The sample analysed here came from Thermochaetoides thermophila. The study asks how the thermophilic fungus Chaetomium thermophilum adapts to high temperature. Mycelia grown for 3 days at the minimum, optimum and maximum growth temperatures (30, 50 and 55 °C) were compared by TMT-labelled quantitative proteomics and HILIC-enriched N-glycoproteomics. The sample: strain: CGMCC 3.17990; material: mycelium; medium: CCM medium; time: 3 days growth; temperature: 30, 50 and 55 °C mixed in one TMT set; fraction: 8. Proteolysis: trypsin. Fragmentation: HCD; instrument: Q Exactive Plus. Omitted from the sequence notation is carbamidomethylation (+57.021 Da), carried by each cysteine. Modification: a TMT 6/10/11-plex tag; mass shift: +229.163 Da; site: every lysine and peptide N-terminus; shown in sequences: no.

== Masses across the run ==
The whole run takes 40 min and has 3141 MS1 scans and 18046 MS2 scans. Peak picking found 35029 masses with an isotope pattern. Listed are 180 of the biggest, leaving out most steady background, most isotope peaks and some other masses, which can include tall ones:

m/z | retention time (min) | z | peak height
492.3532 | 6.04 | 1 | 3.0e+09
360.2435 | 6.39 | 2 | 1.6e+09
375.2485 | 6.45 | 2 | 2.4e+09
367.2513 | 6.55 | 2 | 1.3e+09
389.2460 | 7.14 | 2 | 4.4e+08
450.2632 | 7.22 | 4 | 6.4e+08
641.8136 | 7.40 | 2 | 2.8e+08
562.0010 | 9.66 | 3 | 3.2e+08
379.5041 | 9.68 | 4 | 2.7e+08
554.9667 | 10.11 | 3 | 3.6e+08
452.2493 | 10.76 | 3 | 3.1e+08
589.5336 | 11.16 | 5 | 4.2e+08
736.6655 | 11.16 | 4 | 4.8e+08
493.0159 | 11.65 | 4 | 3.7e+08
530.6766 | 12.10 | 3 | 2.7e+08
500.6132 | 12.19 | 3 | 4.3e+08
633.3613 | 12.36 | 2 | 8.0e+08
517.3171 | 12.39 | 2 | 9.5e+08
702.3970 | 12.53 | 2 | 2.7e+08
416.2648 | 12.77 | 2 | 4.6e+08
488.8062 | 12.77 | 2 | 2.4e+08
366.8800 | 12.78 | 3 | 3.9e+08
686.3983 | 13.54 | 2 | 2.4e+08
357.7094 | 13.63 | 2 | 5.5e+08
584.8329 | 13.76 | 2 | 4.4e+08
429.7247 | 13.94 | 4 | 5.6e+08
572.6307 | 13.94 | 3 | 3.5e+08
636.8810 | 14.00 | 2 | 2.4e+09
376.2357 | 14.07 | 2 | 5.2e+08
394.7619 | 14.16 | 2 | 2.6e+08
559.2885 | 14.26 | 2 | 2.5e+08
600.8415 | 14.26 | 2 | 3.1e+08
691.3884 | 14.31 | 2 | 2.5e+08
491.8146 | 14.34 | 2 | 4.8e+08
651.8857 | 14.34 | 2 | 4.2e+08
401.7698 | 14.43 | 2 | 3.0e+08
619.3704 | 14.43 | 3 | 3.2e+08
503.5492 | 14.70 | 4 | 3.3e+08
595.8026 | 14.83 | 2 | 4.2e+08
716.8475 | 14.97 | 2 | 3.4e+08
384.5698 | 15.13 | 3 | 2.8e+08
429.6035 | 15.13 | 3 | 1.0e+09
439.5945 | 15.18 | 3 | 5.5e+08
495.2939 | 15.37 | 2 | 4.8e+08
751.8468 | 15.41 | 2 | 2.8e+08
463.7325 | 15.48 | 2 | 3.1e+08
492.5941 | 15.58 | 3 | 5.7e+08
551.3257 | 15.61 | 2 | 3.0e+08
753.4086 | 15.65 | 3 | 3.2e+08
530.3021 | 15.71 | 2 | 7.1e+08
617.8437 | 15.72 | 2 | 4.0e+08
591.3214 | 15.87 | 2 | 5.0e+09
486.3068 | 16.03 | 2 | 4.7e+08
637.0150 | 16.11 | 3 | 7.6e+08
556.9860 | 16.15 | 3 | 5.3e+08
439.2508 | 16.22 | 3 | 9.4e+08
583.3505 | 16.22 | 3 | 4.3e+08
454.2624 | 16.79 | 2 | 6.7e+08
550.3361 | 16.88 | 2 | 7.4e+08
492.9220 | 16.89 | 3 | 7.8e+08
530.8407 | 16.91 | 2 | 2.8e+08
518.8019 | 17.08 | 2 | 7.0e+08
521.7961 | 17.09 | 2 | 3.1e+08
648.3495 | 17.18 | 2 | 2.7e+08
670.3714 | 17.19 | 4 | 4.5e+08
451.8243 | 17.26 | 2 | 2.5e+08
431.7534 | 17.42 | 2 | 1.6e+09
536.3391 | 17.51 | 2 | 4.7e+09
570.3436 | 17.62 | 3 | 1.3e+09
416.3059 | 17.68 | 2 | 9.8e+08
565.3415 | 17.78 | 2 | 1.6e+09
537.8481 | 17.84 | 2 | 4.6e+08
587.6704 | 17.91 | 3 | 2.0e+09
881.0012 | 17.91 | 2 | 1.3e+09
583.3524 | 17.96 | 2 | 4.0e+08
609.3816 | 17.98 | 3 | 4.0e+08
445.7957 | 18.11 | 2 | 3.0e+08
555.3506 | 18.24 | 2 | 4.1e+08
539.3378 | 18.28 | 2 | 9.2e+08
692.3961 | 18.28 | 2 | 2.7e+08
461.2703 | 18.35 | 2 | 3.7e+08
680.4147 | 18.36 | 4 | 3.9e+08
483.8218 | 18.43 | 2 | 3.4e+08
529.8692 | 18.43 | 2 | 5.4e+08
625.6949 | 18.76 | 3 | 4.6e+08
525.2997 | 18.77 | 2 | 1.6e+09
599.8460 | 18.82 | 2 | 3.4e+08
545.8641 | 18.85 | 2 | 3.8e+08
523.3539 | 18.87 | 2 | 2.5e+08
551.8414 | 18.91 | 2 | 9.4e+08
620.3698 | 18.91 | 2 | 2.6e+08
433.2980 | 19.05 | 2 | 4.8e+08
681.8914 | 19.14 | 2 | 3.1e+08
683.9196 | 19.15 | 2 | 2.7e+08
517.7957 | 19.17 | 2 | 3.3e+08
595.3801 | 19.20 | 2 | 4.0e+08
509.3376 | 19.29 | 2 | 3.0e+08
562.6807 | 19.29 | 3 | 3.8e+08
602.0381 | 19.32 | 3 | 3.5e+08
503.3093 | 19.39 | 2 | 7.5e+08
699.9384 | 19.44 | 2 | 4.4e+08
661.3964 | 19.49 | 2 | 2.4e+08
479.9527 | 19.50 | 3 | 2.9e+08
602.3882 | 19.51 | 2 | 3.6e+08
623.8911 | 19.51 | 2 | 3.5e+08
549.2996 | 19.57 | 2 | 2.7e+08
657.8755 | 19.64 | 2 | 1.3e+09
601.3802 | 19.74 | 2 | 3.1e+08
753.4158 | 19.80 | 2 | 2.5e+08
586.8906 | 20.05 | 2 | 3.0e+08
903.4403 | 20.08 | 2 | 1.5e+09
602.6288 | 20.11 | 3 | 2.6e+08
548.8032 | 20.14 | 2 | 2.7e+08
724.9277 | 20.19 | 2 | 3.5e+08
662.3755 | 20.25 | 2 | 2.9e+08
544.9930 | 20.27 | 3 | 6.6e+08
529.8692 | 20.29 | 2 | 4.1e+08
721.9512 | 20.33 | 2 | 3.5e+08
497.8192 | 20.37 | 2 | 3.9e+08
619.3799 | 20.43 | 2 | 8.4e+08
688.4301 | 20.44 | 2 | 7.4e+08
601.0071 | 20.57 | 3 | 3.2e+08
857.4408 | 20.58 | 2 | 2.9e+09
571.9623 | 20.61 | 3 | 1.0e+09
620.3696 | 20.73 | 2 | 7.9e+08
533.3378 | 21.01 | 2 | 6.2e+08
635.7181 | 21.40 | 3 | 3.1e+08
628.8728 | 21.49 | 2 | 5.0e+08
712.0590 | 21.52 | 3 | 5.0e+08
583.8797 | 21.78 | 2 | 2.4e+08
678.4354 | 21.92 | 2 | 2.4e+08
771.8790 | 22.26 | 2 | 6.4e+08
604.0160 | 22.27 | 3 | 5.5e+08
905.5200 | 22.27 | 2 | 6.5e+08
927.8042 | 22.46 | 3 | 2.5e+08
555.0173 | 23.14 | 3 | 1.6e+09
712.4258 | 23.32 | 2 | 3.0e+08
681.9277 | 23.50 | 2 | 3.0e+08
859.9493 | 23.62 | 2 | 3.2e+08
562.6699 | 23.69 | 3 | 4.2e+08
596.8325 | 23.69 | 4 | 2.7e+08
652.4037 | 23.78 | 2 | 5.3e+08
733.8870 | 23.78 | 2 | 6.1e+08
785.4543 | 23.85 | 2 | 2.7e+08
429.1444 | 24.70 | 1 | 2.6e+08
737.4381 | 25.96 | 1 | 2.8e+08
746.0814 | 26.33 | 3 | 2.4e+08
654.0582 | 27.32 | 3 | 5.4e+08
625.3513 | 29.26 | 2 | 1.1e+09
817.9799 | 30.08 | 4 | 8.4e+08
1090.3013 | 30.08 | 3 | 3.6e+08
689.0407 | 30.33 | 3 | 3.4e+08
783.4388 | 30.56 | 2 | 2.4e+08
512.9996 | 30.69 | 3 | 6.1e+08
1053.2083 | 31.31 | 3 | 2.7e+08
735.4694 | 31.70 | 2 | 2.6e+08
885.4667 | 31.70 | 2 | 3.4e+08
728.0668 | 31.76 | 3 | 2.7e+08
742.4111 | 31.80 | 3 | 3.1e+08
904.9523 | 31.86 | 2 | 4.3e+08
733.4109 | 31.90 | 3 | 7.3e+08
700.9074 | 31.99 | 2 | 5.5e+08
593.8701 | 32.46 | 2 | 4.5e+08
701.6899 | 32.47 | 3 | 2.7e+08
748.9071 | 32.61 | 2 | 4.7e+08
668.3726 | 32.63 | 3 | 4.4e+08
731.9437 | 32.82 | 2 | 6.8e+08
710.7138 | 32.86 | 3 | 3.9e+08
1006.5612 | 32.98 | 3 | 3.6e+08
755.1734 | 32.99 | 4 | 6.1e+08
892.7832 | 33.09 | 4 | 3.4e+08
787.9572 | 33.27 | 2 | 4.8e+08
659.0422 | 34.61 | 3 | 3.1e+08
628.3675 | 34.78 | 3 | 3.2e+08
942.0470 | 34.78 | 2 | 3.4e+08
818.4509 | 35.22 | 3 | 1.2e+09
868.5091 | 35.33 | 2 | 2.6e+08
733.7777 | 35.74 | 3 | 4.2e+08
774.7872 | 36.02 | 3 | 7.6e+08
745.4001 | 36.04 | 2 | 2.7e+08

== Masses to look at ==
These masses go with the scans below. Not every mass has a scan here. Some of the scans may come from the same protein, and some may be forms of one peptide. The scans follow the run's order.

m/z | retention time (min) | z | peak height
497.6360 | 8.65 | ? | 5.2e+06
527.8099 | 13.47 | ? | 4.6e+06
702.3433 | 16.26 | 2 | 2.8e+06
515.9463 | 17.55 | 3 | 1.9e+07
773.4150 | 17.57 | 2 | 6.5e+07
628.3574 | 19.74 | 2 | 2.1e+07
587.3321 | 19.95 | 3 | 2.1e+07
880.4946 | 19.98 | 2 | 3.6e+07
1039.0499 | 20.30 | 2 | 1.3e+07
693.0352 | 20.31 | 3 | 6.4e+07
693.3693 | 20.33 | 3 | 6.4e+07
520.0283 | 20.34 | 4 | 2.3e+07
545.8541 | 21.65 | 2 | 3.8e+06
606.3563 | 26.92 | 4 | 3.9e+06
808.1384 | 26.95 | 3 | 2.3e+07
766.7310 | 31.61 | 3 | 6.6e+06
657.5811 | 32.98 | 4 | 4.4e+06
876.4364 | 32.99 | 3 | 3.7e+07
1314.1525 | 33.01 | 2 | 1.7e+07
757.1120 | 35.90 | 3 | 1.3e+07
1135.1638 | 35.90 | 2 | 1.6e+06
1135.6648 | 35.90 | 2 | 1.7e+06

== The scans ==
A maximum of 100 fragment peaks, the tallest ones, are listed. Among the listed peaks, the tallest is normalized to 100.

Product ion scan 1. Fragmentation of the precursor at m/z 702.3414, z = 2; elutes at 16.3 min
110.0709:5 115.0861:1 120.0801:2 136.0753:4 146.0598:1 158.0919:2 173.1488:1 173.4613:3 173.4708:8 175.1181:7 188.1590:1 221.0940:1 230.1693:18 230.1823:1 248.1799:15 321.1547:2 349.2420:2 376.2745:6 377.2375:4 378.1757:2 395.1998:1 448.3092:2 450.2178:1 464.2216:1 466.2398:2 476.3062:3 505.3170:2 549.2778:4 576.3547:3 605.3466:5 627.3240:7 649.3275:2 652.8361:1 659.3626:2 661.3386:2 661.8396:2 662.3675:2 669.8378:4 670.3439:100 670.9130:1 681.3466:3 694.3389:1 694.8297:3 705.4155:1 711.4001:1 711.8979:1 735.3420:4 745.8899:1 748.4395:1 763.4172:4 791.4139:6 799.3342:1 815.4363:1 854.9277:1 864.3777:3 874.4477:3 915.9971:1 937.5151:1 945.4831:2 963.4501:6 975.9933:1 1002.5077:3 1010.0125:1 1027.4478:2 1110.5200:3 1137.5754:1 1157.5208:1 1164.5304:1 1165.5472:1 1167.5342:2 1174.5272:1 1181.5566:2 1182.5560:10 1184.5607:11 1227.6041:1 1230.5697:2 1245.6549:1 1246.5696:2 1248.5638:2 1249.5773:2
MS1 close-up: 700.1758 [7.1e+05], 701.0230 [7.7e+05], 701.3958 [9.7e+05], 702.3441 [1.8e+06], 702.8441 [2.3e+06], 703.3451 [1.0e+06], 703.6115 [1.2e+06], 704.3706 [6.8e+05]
Fragment ions: y1 +R 175.1181, y3 +GY 395.1998, y4 +A 466.2398, y7 +GEM(ox) 799.3342, y9 +VE 1027.4478, b1 +F 377.2375, b2 +V 476.3062, b3 +E 605.3466, b4 +G 662.3675, b5 +E 791.4139, y1-NH3 158.0919, y2-NH3 321.1547, y3-NH3 378.1757, y5-CH4SO 549.2778, y7-CH4SO 735.3420, y8-CH4SO 864.3777, y9-CH4SO 963.4501, b6-CH4SO 874.4477, b7-CH4SO 945.4831, b8-CH4SO 1002.5077, a1 349.2420, a2 448.3092, a5 763.4172, precursor-CH4SO++ 670.3439, immonium F 120.0801, immonium Y 136.0753, cleaved tag 230.1693
Proposed peptides:
#1 FVEGEM(ox)AGYR | fairly confident
From: Isoleucine--tRNA ligase, cytoplasmic (CTHT_0007350, G0RYN8, Chaetomium thermophilum)

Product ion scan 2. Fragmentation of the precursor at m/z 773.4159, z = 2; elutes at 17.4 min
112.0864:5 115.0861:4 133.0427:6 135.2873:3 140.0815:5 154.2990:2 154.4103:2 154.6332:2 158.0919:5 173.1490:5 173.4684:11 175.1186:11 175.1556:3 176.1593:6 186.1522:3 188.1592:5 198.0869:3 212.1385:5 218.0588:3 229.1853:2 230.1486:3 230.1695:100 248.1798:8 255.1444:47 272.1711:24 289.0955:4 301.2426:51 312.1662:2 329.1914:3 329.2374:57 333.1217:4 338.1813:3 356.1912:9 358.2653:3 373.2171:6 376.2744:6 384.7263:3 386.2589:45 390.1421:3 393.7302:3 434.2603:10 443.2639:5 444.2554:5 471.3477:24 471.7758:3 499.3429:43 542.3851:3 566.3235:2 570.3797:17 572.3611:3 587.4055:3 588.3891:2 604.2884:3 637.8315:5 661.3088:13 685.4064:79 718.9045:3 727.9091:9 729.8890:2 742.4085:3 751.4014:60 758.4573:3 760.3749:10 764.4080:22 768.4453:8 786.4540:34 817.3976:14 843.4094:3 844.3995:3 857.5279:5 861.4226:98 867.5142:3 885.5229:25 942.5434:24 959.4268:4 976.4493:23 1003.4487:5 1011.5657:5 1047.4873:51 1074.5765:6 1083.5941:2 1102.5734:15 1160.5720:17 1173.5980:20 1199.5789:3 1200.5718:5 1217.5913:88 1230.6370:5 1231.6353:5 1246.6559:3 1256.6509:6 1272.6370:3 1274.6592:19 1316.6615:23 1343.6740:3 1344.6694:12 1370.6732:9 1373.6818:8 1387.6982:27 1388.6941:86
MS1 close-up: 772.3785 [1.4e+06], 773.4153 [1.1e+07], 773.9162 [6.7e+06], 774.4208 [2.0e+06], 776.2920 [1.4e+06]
Fragment ions: y1 +R 175.1186, y2 +P 272.1711, y3 +T 373.2171, y4 +A 444.2554, y5 +C 604.2884, y6 +G 661.3088, y7 +V 760.3749, y8 +T 861.4226, y9 +D 976.4493, y10 +A 1047.4873, y11 +I 1160.5720, y12 +G 1217.5913, b1 +V 329.2374, b2 +G 386.2589, b3 +I 499.3429, b4 +A 570.3797, b5 +D 685.4064, b6 +T 786.4540, b7 +V 885.5229, b8 +G 942.5434, b9 +C 1102.5734, b11 +AT 1274.6592, y1-NH3 158.0919, y2-NH3 255.1444, y3-NH3 356.1912, y8-H2O 843.4094, y8-NH3 844.3995, y9-NH3 959.4268, y12-H2O 1199.5789, y12-NH3 1200.5718, b6-H2O 768.4453, b7-H2O 867.5142, b11-H2O 1256.6509, a1 301.2426, a2 358.2653, a3 471.3477, a4 542.3851, a6 758.4573, a7 857.5279, a9 1074.5765, a11 1246.6559, precursor-H2O++ 764.4080, internal GC 218.0588, internal GCA 289.0955, internal CAT 333.1217, internal GCAT 390.1421, immonium R-NH3 112.0864, immonium C(cam) 133.0427, cleaved tag 230.1695
Proposed peptides:
#1 VGIADTVGCATPR | confident
From: homocitrate synthase (CTHT_0044760, G0S969, Chaetomium thermophilum)

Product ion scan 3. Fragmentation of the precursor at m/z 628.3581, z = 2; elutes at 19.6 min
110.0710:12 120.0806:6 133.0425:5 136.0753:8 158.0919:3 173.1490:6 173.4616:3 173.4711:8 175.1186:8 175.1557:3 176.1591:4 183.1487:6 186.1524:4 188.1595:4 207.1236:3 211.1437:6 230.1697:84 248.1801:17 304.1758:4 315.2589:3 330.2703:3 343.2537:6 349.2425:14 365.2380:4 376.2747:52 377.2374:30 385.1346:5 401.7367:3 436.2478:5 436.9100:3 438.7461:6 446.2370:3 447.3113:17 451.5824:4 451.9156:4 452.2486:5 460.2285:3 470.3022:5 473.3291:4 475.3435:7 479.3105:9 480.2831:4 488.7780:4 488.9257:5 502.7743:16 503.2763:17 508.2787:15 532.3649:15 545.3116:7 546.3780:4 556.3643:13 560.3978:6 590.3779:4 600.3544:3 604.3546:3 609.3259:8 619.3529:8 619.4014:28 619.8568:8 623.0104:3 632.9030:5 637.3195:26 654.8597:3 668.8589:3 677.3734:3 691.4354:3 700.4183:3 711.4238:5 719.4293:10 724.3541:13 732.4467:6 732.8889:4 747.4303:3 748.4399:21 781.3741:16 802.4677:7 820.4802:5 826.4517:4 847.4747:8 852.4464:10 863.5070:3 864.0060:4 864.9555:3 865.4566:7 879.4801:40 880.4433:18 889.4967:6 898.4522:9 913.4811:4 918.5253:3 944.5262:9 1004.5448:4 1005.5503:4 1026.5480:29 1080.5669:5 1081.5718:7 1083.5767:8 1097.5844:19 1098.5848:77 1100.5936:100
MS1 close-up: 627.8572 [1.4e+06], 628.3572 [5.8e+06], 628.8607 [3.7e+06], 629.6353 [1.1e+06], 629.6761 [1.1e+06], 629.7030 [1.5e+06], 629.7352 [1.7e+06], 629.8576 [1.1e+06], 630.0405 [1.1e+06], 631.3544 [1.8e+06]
Fragment ions: y1 +K 376.2747, y2 +V 475.3435, y3 +G 532.3649, y4 +S 619.4014, y5 +E 748.4399, y6 +M 879.4801, b1 +F 377.2374, b2 +M 508.2787, b3 +E 637.3195, b4 +S 724.3541, b5 +G 781.3741, b6 +V 880.4433, a1 349.2425, a2 480.2831, a3 609.3259, a6 852.4464, precursor-H2O++ 619.3529, immonium F 120.0806, cleaved tag 230.1697, precursor-H2O++ 13C 619.8568
Proposed peptides:
#1 FMESGVK | confident
From: Isoleucine--tRNA ligase, cytoplasmic (CTHT_0007350, G0RYN8, Chaetomium thermophilum)

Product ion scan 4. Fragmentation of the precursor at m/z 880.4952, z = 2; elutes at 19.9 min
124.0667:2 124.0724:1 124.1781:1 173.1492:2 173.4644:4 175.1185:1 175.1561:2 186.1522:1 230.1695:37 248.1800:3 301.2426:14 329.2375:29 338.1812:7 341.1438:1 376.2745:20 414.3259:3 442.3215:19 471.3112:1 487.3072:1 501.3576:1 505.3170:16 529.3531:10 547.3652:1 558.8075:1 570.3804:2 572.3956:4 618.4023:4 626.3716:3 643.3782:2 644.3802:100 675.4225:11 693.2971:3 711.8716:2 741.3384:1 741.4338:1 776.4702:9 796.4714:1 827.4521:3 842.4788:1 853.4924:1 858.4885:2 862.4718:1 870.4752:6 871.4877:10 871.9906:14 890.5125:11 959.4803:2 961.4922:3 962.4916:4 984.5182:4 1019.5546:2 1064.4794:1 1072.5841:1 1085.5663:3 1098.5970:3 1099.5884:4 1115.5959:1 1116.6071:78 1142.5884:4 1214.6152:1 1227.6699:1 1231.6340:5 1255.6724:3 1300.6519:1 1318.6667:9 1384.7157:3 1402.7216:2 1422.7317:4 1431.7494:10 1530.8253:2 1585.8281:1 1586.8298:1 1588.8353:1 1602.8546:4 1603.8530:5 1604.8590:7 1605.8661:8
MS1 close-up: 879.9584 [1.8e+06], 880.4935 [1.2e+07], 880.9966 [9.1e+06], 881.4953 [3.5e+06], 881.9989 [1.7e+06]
Fragment ions: y1 +K 376.2745, y2 +E 505.3170, y3 +I 618.4023, y4 +G 675.4225, y5 +T 776.4702, y6 +N 890.5125, y7 +E 1019.5546, y8 +P 1116.6071, y8++ 558.8075, y9 +D 1231.6340, y10 +S 1318.6667, y11 +L 1431.7494, b1 +V 329.2375, b2 +L 442.3215, b3 +S 529.3531, b4 +D 644.3802, b5 +P 741.4338, b6 +E 870.4752, b7 +N 984.5182, b8 +T 1085.5663, b9 +G 1142.5884, b10 +I 1255.6724, b11 +E 1384.7157, y2-H2O 487.3072, y8-H2O 1098.5970, y8-NH3 1099.5884, y9-NH3 1214.6152, y10-H2O 1300.6519, b4-H2O 626.3716, a1 301.2426, a2 414.3259, a3 501.3576, a6 842.4788, a10 1227.6699, precursor-H2O++ 871.4877, internal PEN 341.1438, cleaved tag 230.1695, precursor-H2O++ 13C 871.9906
Proposed peptides:
#1 VLSDPENTGIEK | confident
From: Isoleucine--tRNA ligase, cytoplasmic (CTHT_0007350, G0RYN8, Chaetomium thermophilum)

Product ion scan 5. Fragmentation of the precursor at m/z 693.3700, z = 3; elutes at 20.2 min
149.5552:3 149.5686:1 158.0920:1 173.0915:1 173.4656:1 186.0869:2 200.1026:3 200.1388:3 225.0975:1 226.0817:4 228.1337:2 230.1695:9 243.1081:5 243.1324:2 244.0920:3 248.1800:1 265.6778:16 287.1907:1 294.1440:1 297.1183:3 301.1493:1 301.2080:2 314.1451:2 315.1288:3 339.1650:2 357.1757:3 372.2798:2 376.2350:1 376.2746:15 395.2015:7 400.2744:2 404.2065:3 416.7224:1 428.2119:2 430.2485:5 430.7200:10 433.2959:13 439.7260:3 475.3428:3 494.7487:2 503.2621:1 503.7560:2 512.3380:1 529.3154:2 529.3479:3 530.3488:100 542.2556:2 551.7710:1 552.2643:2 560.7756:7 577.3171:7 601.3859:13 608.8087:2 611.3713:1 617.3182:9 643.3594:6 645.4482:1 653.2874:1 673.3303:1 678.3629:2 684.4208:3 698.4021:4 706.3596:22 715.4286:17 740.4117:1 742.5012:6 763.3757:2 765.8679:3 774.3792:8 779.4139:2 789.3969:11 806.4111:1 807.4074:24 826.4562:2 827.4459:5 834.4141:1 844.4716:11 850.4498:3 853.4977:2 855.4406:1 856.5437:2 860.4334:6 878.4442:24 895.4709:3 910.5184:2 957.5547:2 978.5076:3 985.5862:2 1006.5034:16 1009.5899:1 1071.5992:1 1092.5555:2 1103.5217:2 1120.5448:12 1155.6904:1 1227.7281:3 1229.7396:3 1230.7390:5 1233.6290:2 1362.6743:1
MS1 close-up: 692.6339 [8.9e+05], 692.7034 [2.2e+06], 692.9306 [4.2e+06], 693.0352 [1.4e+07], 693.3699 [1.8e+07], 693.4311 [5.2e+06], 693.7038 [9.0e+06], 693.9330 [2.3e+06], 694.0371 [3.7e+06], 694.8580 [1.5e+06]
Fragment ions: y1 +K 376.2746, y2 +G 433.2959, y3 +P 530.3488, y3++ 265.6778, y4 +A 601.3859, y5 +N 715.4286, y6 +E 844.4716, y7 +L 957.5547, y8 +N 1071.5992, b1 +A 301.2080, b2 +E 430.2485, b3 +F 577.3171, b4 +E 706.3596, b5 +T 807.4074, b6 +A 878.4442, b7 +Q 1006.5034, b8 +N 1120.5448, b9 +L 1233.6290, b10 +E 1362.6743, y3-H2O 512.3380, y5-NH3 698.4021, y6-H2O 826.4562, y6-NH3 827.4459, b5-H2O 789.3969, b6-H2O 860.4334, b8-NH3 1103.5217, a4 678.3629, a5 779.4139, a6 850.4498, a7 978.5076, a8 1092.5555, internal NA-CO 158.0920, internal TA 173.0915, internal NA 186.0869, internal AQ 200.1026, internal NL-CO 200.1388, internal EN-H2O 226.0817, internal NL 228.1337, internal QN 243.1081, internal LE 243.1324, internal EN 244.0920, internal ENA-H2O 297.1183, internal TAQ 301.1493, internal AQN 314.1451, internal ENA 315.1288, internal NLE-H2O 339.1650, internal NLE 357.1757, internal LENA 428.2119, cleaved tag 230.1695
Proposed peptides:
#1 AEFETAQNLENAPGK via the M+1 peak | confident
From: Uncharacterized protein (CTHT_0071830, G0SFR4, Chaetomium thermophilum)

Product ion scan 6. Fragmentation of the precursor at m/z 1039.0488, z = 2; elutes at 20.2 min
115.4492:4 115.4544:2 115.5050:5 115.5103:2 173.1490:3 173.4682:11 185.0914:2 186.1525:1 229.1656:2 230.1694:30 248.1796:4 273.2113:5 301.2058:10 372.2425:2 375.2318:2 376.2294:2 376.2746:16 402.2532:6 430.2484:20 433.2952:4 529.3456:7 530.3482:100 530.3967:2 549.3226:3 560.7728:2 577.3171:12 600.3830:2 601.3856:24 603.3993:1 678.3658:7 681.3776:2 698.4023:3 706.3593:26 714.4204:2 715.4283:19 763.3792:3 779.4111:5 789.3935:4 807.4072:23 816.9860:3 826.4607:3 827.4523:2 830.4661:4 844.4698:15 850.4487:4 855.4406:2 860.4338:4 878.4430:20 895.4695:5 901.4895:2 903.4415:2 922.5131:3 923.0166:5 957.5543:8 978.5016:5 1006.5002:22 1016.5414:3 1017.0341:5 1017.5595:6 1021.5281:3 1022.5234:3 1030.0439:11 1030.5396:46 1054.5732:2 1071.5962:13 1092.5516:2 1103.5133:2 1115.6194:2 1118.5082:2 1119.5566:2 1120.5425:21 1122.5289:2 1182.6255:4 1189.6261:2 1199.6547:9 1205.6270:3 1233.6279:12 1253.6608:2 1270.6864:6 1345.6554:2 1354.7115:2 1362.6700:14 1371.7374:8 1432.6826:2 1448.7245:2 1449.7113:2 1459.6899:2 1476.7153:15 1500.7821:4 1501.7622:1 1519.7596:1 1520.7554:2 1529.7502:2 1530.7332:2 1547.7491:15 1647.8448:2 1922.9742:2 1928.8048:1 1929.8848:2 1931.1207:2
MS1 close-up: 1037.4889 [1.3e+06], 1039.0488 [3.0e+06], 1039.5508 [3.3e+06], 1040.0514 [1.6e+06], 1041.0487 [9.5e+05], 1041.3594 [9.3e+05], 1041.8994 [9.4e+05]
Fragment ions: y1 +K 376.2746, y2 +G 433.2952, y3 +P 530.3482, y4 +A 601.3856, y5 +N 715.4283, y6 +E 844.4698, y7 +L 957.5543, y8 +N 1071.5962, y9 +Q 1199.6547, y10 +A 1270.6864, y11 +T 1371.7374, y12 +E 1500.7821, y13 +F 1647.8448, b1 +A 301.2058, b2 +E 430.2484, b3 +F 577.3171, b4 +E 706.3593, b5 +T 807.4072, b6 +A 878.4430, b7 +Q 1006.5002, b8 +N 1120.5425, b9 +L 1233.6279, b10 +E 1362.6700, b11 +N 1476.7153, b12 +A 1547.7491, y5-NH3 698.4023, y6-H2O 826.4607, y8-NH3 1054.5732, y9-NH3 1182.6255, y10-NH3 1253.6608, y11-NH3 1354.7115, b5-H2O 789.3935, b6-H2O 860.4338, b8-NH3 1103.5133, b10-NH3 1345.6554, b11-NH3 1459.6899, b12-H2O 1529.7502, b12-NH3 1530.7332, a1 273.2113, a2 402.2532, a3 549.3226, a4 678.3658, a5 779.4111, a6 850.4487, a7 978.5016, a8 1092.5516, a9 1205.6270, a11 1448.7245, a12 1519.7596, precursor-H2O++ 1030.0439, precursor-NH3++ 1030.5396, cleaved tag 230.1694, a12 13C 1520.7554
Proposed peptides:
#1 AEFETAQNLENAPGK | confident
From: Uncharacterized protein (CTHT_0071830, G0SFR4, Chaetomium thermophilum)

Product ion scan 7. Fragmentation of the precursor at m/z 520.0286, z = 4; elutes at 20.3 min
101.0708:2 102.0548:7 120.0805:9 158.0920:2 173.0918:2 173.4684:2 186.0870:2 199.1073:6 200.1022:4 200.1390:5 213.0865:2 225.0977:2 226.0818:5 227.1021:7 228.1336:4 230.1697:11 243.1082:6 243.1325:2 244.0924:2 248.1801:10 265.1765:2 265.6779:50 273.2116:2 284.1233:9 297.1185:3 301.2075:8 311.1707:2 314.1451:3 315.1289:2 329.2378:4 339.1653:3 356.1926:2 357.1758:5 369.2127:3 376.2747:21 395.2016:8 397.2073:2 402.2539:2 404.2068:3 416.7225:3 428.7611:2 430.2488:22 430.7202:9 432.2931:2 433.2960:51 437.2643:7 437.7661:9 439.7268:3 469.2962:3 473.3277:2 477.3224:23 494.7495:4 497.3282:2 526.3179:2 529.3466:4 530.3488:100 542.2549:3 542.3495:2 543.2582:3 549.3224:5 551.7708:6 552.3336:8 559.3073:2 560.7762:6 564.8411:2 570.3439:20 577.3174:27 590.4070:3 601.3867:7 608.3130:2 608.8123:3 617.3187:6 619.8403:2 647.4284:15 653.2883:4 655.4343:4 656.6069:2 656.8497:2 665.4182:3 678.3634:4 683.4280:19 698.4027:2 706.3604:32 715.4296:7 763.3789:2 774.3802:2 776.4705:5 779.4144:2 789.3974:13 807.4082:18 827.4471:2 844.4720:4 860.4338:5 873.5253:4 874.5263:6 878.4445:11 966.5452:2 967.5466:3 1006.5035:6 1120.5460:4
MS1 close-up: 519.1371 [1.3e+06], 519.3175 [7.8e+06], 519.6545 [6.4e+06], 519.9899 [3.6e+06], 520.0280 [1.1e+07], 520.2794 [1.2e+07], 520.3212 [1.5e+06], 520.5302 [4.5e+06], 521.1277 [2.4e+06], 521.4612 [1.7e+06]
The same neutral mass as scan 6, in a different charge state and at about the same time. The peaks in common include scan 6's b7, b8, y1, y2, y3, y4, y5 and y6.
Fragment ions: y1 +K 376.2747, y2 +G 433.2960, y3 +P 530.3488, y3++ 265.6779, y4 +A 601.3867, y5 +N 715.4296, y6 +E 844.4720, b1 +A 301.2075, b2 +E 430.2488, b3 +F 577.3174, b4 +E 706.3604, b5 +T 807.4082, b6 +A 878.4445, b7 +Q 1006.5035, b8 +N 1120.5460, y5-NH3 698.4027, y6-NH3 827.4471, b3-H2O 559.3073, b5-H2O 789.3974, b6-H2O 860.4338, a1 273.2116, a2 402.2539, a3 549.3224, a4 678.3634, a5 779.4144, internal NA-CO 158.0920, internal TA 173.0918, internal NA 186.0870, internal AQ 200.1022, internal NL-CO 200.1390, internal EN-H2O 226.0818, internal NL 228.1336, internal QN 243.1082, internal LE 243.1325, internal EN 244.0924, internal ENA-H2O 297.1185, internal AQN 314.1451, internal ENA 315.1289, internal NLE-H2O 339.1653, internal QNL 356.1926, internal NLE 357.1758, immonium Q 101.0708, immonium E 102.0548, immonium F 120.0805, cleaved tag 230.1697
Proposed peptides:
#1 AEFETAQNLENAPGK | confident
From: Uncharacterized protein (CTHT_0071830, G0SFR4, Chaetomium thermophilum)
Probably mixed in: APATLPEGITK/3 at m/z 519.32, with b3 469.2962, y2 477.3224, b4 570.3439, y3 590.4070, y4 647.4284, b5 683.4280, y5 776.4705, y6 873.5253, b8 966.5452

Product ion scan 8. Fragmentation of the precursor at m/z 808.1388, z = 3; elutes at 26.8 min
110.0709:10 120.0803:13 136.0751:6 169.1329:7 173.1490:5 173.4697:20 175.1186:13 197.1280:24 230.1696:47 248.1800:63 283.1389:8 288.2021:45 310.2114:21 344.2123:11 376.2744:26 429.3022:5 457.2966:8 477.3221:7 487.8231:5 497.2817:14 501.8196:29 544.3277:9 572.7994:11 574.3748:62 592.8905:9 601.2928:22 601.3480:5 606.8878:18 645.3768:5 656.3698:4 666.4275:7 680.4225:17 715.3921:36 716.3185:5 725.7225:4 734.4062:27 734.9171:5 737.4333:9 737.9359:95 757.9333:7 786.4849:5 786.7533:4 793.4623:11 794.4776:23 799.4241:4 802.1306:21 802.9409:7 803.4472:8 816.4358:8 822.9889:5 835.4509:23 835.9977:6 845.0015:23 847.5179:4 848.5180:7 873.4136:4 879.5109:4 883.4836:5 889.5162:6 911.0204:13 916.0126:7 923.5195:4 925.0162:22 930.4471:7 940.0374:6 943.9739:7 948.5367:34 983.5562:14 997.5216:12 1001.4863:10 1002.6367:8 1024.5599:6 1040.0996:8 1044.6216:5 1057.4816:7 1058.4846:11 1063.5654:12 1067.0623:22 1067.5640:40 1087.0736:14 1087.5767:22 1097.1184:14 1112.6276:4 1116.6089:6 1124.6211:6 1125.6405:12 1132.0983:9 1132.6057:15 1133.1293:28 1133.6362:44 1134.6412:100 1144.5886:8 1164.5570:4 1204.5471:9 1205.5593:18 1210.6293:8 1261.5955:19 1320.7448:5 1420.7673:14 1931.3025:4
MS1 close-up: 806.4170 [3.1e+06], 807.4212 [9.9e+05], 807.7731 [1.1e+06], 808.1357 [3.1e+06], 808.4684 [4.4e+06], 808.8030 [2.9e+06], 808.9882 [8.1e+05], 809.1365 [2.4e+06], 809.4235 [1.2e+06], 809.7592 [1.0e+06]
Fragment ions: y1 +K 376.2744, y2 +T 477.3221, y3 +P 574.3748, y4 +C 734.4062, y5 +T 835.4509, y6 +L 948.5367, y7 +D 1063.5654, y8 +F 1210.6293, y10 +PL 1420.7673, y11++ +K 889.5162, y12++ +T 940.0374, y13++ +S 983.5562, y14++ +L 1040.0996, b1 +N 344.2123, b2 +L 457.2966, b3 +S 544.3277, b4 +T 645.3768, b5 +K 1002.6367, b5++ 501.8196, b7++ +PL 606.8878, b8++ +F 680.4225, b9++ +D 737.9359, b10++ +L 794.4776, b11++ +T 845.0015, b12++ +C 925.0162, b11-H2O++ 835.9977, b12-H2O++ 916.0126, a2 429.3022, precursor-H2O+++ 802.1306, immonium F 120.0803, cleaved tag 230.1696
Proposed peptides:
#1 NLSTKPLFDLTCPTK | confident
From: Uncharacterized protein (CTHT_0071830, G0SFR4, Chaetomium thermophilum)

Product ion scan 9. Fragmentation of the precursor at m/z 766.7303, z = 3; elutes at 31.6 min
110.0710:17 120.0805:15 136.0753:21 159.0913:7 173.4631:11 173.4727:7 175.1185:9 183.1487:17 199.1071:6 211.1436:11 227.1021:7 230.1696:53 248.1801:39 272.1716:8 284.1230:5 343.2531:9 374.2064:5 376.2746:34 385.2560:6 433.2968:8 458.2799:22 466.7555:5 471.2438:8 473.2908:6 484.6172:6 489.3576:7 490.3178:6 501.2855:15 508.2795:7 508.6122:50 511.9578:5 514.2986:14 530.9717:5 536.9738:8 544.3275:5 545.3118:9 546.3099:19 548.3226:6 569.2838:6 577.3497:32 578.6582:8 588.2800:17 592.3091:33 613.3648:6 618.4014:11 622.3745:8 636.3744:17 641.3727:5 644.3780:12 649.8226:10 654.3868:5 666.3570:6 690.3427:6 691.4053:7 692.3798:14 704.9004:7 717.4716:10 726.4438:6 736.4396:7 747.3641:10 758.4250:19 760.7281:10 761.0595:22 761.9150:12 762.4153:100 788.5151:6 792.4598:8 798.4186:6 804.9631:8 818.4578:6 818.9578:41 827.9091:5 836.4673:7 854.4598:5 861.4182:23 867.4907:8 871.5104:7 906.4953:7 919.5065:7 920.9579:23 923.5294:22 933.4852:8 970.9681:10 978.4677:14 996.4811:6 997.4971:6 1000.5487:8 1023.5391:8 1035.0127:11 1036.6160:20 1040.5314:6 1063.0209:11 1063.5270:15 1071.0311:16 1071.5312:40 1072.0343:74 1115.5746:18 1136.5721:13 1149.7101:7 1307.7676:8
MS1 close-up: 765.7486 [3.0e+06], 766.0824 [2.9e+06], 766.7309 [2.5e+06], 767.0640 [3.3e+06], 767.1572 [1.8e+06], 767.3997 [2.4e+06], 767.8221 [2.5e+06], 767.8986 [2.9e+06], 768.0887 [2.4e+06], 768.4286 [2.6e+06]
Fragment ions: no ion series assigned
Proposed peptides: no peptide assigned

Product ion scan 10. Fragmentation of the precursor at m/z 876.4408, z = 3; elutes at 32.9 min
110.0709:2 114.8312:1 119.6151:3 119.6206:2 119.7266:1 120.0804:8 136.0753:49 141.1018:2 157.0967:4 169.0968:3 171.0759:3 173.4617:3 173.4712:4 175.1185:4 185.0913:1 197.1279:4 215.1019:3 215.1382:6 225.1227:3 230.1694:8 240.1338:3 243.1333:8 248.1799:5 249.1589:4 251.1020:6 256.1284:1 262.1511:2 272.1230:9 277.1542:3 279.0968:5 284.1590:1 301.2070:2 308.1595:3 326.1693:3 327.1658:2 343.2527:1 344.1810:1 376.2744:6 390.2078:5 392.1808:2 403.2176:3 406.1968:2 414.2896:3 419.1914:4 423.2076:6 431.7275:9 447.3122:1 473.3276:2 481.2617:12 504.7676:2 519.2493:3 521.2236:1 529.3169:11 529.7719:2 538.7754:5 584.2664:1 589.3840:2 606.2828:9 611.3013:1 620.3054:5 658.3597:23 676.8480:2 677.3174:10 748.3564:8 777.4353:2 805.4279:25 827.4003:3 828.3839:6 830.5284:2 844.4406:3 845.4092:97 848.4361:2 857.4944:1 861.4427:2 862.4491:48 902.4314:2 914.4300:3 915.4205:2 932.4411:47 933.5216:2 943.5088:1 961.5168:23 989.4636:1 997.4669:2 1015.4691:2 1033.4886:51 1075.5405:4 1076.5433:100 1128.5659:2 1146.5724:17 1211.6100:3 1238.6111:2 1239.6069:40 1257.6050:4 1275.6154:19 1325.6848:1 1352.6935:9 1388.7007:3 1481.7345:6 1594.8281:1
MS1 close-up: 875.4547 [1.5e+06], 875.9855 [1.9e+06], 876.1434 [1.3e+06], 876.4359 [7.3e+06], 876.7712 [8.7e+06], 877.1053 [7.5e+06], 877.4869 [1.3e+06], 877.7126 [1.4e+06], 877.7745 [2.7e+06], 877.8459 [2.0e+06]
Fragment ions: y1 +R 175.1185, y2 +S 262.1511, y3 +Q 390.2078, y4 +E 519.2493, y5 +S 606.2828, y6 +A 677.3174, y7 +A 748.3564, y8 +P 845.4092, y8++ 423.2076, y9 +S 932.4411, y10 +T 1033.4886, y11 +L 1146.5724, y12 +E 1275.6154, y13 +I 1388.7007, b1 +A 301.2070, b2 +L 414.2896, b3 +D 529.3169, b4 +E 658.3597, b5 +F 805.4279, b6 +G 862.4491, b7 +V 961.5168, b8 +D 1076.5433, b9 +Y 1239.6069, b10 +I 1352.6935, b11 +E 1481.7345, b12 +L 1594.8281, y8-H2O 827.4003, y8-NH3 828.3839, y9-H2O 914.4300, y9-NH3 915.4205, y10-H2O 1015.4691, y11-H2O 1128.5659, y12-H2O 1257.6050, b6-H2O 844.4406, b7-H2O 943.5088, a5 777.4353, a7 933.5216, a9 1211.6100, internal PA-CO 141.1018, internal GV 157.0967, internal PA 169.0968, internal SP 185.0913, internal LT-H2O 197.1279, internal VD 215.1019, internal LT 215.1382, internal IE-H2O 225.1227, internal PAA 240.1338, internal IE 243.1333, internal YI-CO 249.1589, internal DY-CO 251.1020, internal SPA 256.1284, internal GVD 272.1230, internal YI 277.1542, internal DY 279.0968, internal ELT-H2O 326.1693, internal SPAA 327.1658, internal ELT 344.1810, internal DYI 392.1808, internal YIE 406.1968, internal FGVD 419.1914, internal DYIE 521.2236, internal PAASEQ 584.2664, immonium F 120.0804, immonium Y 136.0753, cleaved tag 230.1694
Proposed peptides:
#1 ALDEFGVDYIELTSPAASEQSR | confident
From: homocitrate synthase (CTHT_0044760, G0S969, Chaetomium thermophilum)

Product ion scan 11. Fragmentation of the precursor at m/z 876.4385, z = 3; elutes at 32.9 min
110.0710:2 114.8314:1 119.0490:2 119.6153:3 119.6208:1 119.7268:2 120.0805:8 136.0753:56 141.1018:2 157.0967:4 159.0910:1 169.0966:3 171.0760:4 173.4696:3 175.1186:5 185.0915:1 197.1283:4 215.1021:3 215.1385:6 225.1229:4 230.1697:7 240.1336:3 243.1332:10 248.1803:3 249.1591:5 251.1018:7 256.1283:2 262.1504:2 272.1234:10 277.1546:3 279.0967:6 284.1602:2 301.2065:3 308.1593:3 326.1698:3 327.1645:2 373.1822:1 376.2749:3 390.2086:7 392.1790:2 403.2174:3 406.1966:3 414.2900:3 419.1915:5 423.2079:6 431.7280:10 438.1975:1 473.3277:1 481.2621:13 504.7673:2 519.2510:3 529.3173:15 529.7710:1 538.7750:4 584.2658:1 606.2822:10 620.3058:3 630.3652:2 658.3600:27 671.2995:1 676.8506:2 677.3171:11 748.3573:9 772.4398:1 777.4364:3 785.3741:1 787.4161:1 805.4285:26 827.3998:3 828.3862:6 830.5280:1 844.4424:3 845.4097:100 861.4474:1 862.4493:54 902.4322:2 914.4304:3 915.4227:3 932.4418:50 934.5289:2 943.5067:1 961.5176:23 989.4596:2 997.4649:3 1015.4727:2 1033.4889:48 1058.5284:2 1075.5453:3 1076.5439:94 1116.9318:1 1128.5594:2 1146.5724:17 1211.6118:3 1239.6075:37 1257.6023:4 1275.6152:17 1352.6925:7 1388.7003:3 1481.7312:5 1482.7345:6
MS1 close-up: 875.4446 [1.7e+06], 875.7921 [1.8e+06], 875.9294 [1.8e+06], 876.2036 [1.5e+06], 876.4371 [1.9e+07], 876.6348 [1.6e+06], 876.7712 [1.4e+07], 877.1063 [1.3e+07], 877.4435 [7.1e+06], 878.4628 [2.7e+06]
The same precursor as scan 10 and at about the same time. Shared peaks include that scan's y7, y8, y8++, y9, y10, y11, y12 and y13.
Fragment ions: y1 +R 175.1186, y2 +S 262.1504, y3 +Q 390.2086, y4 +E 519.2510, y5 +S 606.2822, y6 +A 677.3171, y7 +A 748.3573, y8 +P 845.4097, y8++ 423.2079, y9 +S 932.4418, y10 +T 1033.4889, y11 +L 1146.5724, y12 +E 1275.6152, y13 +I 1388.7003, b1 +A 301.2065, b2 +L 414.2900, b3 +D 529.3173, b4 +E 658.3600, b5 +F 805.4285, b6 +G 862.4493, b7 +V 961.5176, b8 +D 1076.5439, b9 +Y 1239.6075, b10 +I 1352.6925, b11 +E 1481.7312, y3-NH3 373.1822, y8-H2O 827.3998, y8-NH3 828.3862, y9-H2O 914.4304, y9-NH3 915.4227, y10-H2O 1015.4727, y11-H2O 1128.5594, y12-H2O 1257.6023, b5-H2O 787.4161, b6-H2O 844.4424, b7-H2O 943.5067, b8-H2O 1058.5284, a4 630.3652, a5 777.4364, a9 1211.6118, internal PA-CO 141.1018, internal GV 157.0967, internal PA 169.0966, internal SP 185.0915, internal LT-H2O 197.1283, internal VD 215.1021, internal LT 215.1385, internal IE-H2O 225.1229, internal PAA 240.1336, internal IE 243.1332, internal YI-CO 249.1591, internal DY-CO 251.1018, internal SPA 256.1283, internal GVD 272.1234, internal YI 277.1546, internal DY 279.0967, internal SPAA 327.1645, internal DYI 392.1790, internal YIE 406.1966, internal FGVD 419.1915, internal PAASEQ 584.2658, immonium F 120.0805, immonium Y 136.0753, cleaved tag 230.1697, b11 13C 1482.7345
Proposed peptides:
#1 ALDEFGVDYIELTSPAASEQSR | confident
From: homocitrate synthase (CTHT_0044760, G0S969, Chaetomium thermophilum)

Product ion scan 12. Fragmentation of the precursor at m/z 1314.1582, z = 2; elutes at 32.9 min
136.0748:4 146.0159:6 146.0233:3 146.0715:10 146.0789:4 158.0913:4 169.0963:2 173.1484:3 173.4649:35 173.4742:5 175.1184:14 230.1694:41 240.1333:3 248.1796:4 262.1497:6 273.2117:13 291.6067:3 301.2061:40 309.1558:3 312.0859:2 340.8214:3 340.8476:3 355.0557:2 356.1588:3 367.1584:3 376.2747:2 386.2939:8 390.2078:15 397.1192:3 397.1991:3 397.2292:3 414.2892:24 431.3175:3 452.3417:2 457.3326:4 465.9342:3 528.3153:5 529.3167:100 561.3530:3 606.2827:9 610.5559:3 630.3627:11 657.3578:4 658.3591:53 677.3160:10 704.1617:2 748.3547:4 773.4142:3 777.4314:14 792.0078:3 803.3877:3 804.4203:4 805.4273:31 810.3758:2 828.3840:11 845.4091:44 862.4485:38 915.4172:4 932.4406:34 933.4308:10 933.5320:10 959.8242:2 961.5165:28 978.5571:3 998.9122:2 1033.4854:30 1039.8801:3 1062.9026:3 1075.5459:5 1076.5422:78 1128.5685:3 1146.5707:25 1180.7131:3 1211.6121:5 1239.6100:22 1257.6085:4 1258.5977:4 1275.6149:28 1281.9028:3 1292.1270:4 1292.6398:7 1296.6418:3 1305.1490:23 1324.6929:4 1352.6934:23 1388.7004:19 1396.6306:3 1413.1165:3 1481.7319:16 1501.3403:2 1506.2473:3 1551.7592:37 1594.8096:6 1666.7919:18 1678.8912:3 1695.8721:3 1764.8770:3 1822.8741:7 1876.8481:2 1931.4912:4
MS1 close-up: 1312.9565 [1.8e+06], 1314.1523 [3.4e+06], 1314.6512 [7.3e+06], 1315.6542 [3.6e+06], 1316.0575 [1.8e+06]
Same neutral mass as scan 10, in a different charge state and at about the same time. The peaks in common include that scan's y6, y7, y8, y9, y10, y11, y12 and y13.
Fragment ions: y1 +R 175.1184, y2 +S 262.1497, y3 +Q 390.2078, y5 +SE 606.2827, y6 +A 677.3160, y7 +A 748.3547, y8 +P 845.4091, y9 +S 932.4406, y10 +T 1033.4854, y11 +L 1146.5707, y12 +E 1275.6149, y13 +I 1388.7004, y14 +Y 1551.7592, y15 +D 1666.7919, y17 +GV 1822.8741, b1 +A 301.2061, b2 +L 414.2892, b3 +D 529.3167, b4 +E 658.3591, b5 +F 805.4273, b6 +G 862.4485, b7 +V 961.5165, b8 +D 1076.5422, b9 +Y 1239.6100, b10 +I 1352.6934, b11 +E 1481.7319, b12 +L 1594.8096, b13 +T 1695.8721, y1-NH3 158.0913, y8-NH3 828.3840, y9-NH3 915.4172, y11-H2O 1128.5685, y12-H2O 1257.6085, y12-NH3 1258.5977, b14-H2O 1764.8770, a1 273.2117, a2 386.2939, a4 630.3627, a5 777.4314, a9 1211.6121, a10 1324.6929, precursor-H2O++ 1305.1490, internal PA 169.0963, internal PAA 240.1333, immonium Y 136.0748, cleaved tag 230.1694
Proposed peptides:
#1 ALDEFGVDYIELTSPAASEQSR | confident
From: homocitrate synthase (CTHT_0044760, G0S969, Chaetomium thermophilum)

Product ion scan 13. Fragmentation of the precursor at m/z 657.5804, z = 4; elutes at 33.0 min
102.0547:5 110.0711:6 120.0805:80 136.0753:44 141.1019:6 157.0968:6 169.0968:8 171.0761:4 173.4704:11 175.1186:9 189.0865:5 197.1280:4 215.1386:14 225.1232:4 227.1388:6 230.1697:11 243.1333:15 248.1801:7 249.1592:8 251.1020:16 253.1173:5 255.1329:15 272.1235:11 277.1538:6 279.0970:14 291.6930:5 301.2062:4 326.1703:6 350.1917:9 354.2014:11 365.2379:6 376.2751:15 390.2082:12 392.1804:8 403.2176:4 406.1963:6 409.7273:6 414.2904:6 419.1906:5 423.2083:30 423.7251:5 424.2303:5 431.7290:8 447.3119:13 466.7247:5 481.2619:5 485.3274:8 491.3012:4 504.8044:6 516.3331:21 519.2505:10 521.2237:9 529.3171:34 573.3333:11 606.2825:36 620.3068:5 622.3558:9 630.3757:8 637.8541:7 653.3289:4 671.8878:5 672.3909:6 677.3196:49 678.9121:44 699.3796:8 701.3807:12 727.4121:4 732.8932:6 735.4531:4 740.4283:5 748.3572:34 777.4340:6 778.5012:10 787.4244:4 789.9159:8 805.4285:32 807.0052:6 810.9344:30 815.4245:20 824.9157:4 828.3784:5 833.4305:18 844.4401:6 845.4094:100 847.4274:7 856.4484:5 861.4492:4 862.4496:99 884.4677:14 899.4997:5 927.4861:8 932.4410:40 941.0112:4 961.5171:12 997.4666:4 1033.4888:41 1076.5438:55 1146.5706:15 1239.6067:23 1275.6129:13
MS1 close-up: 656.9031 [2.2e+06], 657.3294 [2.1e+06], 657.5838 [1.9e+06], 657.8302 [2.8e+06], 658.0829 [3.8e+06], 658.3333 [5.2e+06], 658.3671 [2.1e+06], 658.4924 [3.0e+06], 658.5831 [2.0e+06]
The same neutral mass as scan 11, in a different charge state and at about the same time. Shared peaks include that scan's y6, y7, y8, y8++, y9, y10, y11 and y12.
Fragment ions: y1 +R 175.1186, y3 +QS 390.2082, y4 +E 519.2505, y5 +S 606.2825, y6 +A 677.3196, y7 +A 748.3572, y8 +P 845.4094, y8++ 423.2083, y9 +S 932.4410, y9++ 466.7247, y10 +T 1033.4888, y11 +L 1146.5706, y12 +E 1275.6129, b1 +A 301.2062, b2 +L 414.2904, b3 +D 529.3171, b5 +EF 805.4285, b6 +G 862.4496, b7 +V 961.5171, b8 +D 1076.5438, b9 +Y 1239.6067, y8-NH3 828.3784, b5-H2O 787.4244, b6-H2O 844.4401, a5 777.4340, precursor-NH3++++ 653.3289, internal PA-CO 141.1019, internal GV 157.0968, internal PA 169.0968, internal TS-H2O 171.0761, internal TS 189.0865, internal LT-H2O 197.1280, internal LT 215.1386, internal IE-H2O 225.1232, internal IE 243.1333, internal YI-CO 249.1592, internal DY-CO 251.1020, internal GVD 272.1235, internal YI 277.1538, internal DY 279.0970, internal DYI 392.1804, internal YIE 406.1963, internal FGVD 419.1906, internal DYIE 521.2237, immonium E 102.0547, immonium F 120.0805, immonium Y 136.0753, cleaved tag 230.1697
Proposed peptides:
#1 ALDEFGVDYIELTSPAASEQSR | confident
From: homocitrate synthase (CTHT_0044760, G0S969, Chaetomium thermophilum)

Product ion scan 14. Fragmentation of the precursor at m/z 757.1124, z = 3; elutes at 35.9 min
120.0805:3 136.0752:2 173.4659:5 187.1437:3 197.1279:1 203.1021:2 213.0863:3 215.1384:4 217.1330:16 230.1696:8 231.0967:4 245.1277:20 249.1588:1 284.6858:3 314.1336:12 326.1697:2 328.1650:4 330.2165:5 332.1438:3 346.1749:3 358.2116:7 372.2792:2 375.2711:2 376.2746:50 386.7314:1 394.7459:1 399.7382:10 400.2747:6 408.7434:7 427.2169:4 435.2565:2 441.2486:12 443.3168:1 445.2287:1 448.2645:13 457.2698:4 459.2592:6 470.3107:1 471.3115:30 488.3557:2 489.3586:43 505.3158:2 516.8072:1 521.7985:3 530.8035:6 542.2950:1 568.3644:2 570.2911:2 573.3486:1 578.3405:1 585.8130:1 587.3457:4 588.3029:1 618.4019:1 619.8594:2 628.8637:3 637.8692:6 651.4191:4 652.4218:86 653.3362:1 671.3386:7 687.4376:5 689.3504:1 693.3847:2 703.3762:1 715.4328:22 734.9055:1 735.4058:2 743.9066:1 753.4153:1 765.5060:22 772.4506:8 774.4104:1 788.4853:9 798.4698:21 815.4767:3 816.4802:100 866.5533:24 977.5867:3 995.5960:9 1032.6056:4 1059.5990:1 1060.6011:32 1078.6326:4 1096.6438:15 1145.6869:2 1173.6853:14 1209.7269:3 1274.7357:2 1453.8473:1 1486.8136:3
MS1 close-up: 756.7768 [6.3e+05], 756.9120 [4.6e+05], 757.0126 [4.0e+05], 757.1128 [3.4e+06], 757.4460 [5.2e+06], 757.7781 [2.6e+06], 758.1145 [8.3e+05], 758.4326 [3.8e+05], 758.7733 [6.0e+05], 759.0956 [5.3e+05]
Fragment ions: y1 +K 376.2746, y2 +L 489.3586, y3 +Y 652.4218, y4 +I 765.5060, y5 +T 866.5533, y6 +E 995.5960, y7 +T 1096.6438, y8 +I 1209.7269, y10 +PF 1453.8473, b2 +GL 400.2747, b3 +A 471.3115, b4 +P 568.3644, b5 +F 715.4328, b6 +T 816.4802, b8 +PF 1060.6011, b9 +I 1173.6853, b10 +T 1274.7357, y6-H2O 977.5867, y7-H2O 1078.6326, b6-H2O 798.4698, b12-H2O 1486.8136, a2 372.2792, a3 443.3168, a5 687.4376, a6 788.4853, a8 1032.6056, a9 1145.6869, internal IT-CO 187.1437, internal IT-H2O 197.1279, internal TE-CO 203.1021, internal TE-H2O 213.0863, internal IT 215.1384, internal PF-CO 217.1330, internal TE 231.0967, internal PF 245.1277, internal TET-H2O 314.1336, internal PFT-H2O 328.1650, internal TET 332.1438, internal PFT 346.1749, internal PFI 358.2116, internal ITET 445.2287, internal TPFI 459.2592, internal PFITE 588.3029, internal PFITET 689.3504, internal PFTPFI 703.3762, immonium F 120.0805, immonium Y 136.0752, cleaved tag 230.1696
Proposed peptides:
#1 GLAPFTPFITETIYLK | confident
From: Isoleucine--tRNA ligase, cytoplasmic (CTHT_0007350, G0RYN8, Chaetomium thermophilum)

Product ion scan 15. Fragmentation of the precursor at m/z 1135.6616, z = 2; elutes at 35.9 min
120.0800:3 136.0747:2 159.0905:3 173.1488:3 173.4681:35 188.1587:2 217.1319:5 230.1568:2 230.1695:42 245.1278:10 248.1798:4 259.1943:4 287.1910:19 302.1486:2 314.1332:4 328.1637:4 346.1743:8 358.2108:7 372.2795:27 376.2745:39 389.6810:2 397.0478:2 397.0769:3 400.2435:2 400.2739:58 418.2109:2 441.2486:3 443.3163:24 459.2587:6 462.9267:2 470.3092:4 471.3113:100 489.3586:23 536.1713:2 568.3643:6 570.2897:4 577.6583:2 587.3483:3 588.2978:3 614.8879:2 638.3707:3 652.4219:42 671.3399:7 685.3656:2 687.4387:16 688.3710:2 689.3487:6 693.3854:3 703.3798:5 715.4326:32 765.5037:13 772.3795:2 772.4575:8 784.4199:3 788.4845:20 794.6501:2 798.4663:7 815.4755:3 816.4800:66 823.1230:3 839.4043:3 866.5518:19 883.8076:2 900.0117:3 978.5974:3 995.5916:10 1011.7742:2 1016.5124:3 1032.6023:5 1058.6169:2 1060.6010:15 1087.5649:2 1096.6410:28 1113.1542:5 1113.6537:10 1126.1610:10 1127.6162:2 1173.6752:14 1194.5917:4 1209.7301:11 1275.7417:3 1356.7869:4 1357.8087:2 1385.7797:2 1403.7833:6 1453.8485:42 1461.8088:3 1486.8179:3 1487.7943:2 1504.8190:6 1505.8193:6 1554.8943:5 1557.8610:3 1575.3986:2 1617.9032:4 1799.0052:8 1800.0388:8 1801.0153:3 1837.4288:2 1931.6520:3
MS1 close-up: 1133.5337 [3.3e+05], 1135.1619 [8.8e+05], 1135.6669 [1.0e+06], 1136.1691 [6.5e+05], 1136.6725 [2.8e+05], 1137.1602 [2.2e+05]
Fragment ions: y1 +K 376.2745, y2 +L 489.3586, y3 +Y 652.4219, y4 +I 765.5037, y5 +T 866.5518, y6 +E 995.5916, y7 +T 1096.6410, y8 +I 1209.7301, y9 +F 1356.7869, y10 +P 1453.8485, y11 +T 1554.8943, y13 +PF 1799.0052, y13++ 900.0117, b1 +G 287.1910, b2 +L 400.2739, b3 +A 471.3113, b4 +P 568.3643, b5 +F 715.4326, b6 +T 816.4800, b8 +PF 1060.6010, b9 +I 1173.6752, b11 +TE 1403.7833, b12 +T 1504.8190, b13 +I 1617.9032, b6-H2O 798.4663, b12-H2O 1486.8179, a1 259.1943, a2 372.2795, a3 443.3163, a5 687.4387, a6 788.4845, a8 1032.6023, precursor-H2O++ 1126.1610, internal PF-CO 217.1319, internal PF 245.1278, internal PFT-H2O 328.1637, internal PFT 346.1743, internal PFI 358.2108, internal TPFI 459.2587, internal PFITE 588.2978, internal PFITET 689.3487, internal PFTPFI 703.3798, immonium F 120.0800, immonium Y 136.0747, cleaved tag 230.1695, b12 13C 1505.8193
Proposed peptides:
#1 GLAPFTPFITETIYLK via the M+1 peak | confident
From: Isoleucine--tRNA ligase, cytoplasmic (CTHT_0007350, G0RYN8, Chaetomium thermophilum)

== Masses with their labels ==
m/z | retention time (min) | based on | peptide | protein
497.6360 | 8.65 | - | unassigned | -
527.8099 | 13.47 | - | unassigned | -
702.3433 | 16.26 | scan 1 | FVEGEM(ox)AGYR | Isoleucine--tRNA ligase, cytoplasmic (G0RYN8)
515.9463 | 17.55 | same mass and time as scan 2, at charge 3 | VGIADTVGCATPR | homocitrate synthase (G0S969)
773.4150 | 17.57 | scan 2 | VGIADTVGCATPR | homocitrate synthase (G0S969)
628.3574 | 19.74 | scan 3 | FMESGVK | Isoleucine--tRNA ligase, cytoplasmic (G0RYN8)
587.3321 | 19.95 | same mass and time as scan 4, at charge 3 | VLSDPENTGIEK | Isoleucine--tRNA ligase, cytoplasmic (G0RYN8)
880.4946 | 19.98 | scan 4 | VLSDPENTGIEK | Isoleucine--tRNA ligase, cytoplasmic (G0RYN8)
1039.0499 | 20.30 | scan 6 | AEFETAQNLENAPGK | Uncharacterized protein (G0SFR4)
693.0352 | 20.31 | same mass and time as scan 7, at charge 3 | AEFETAQNLENAPGK | Uncharacterized protein (G0SFR4)
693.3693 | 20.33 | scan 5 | AEFETAQNLENAPGK via the M+1 peak | Uncharacterized protein (G0SFR4)
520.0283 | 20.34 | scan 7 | AEFETAQNLENAPGK | Uncharacterized protein (G0SFR4)
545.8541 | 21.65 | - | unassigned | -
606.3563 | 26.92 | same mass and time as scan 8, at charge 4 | NLSTKPLFDLTCPTK | Uncharacterized protein (G0SFR4)
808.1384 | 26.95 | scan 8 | NLSTKPLFDLTCPTK | Uncharacterized protein (G0SFR4)
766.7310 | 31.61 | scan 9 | unassigned | -
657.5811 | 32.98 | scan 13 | ALDEFGVDYIELTSPAASEQSR | homocitrate synthase (G0S969)
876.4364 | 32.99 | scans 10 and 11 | ALDEFGVDYIELTSPAASEQSR | homocitrate synthase (G0S969)
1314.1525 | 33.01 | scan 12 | ALDEFGVDYIELTSPAASEQSR | homocitrate synthase (G0S969)
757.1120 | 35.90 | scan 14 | GLAPFTPFITETIYLK | Isoleucine--tRNA ligase, cytoplasmic (G0RYN8)
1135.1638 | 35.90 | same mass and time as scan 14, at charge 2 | GLAPFTPFITETIYLK | Isoleucine--tRNA ligase, cytoplasmic (G0RYN8)
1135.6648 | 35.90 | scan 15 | GLAPFTPFITETIYLK via the M+1 peak | Isoleucine--tRNA ligase, cytoplasmic (G0RYN8)

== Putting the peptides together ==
- Scans 1, 3, 4, 14 and 15: 4 peptides of Isoleucine--tRNA ligase, cytoplasmic (CTHT_0007350, G0RYN8, Chaetomium thermophilum). These scans cover residues 638-644, 704-713, 766-781 and 1011-1022 of its 2313 residues.
- Scans 2, 10, 11, 12 and 13: 2 peptides of homocitrate synthase (CTHT_0044760, G0S969, Chaetomium thermophilum). These scans cover residues 68-89 and 196-208 of its 437 residues.
- Scans 5, 6, 7 and 8: 2 peptides of Uncharacterized protein (CTHT_0071830, G0SFR4, Chaetomium thermophilum). These scans cover residues 43-57 and 301-315 of its 394 residues.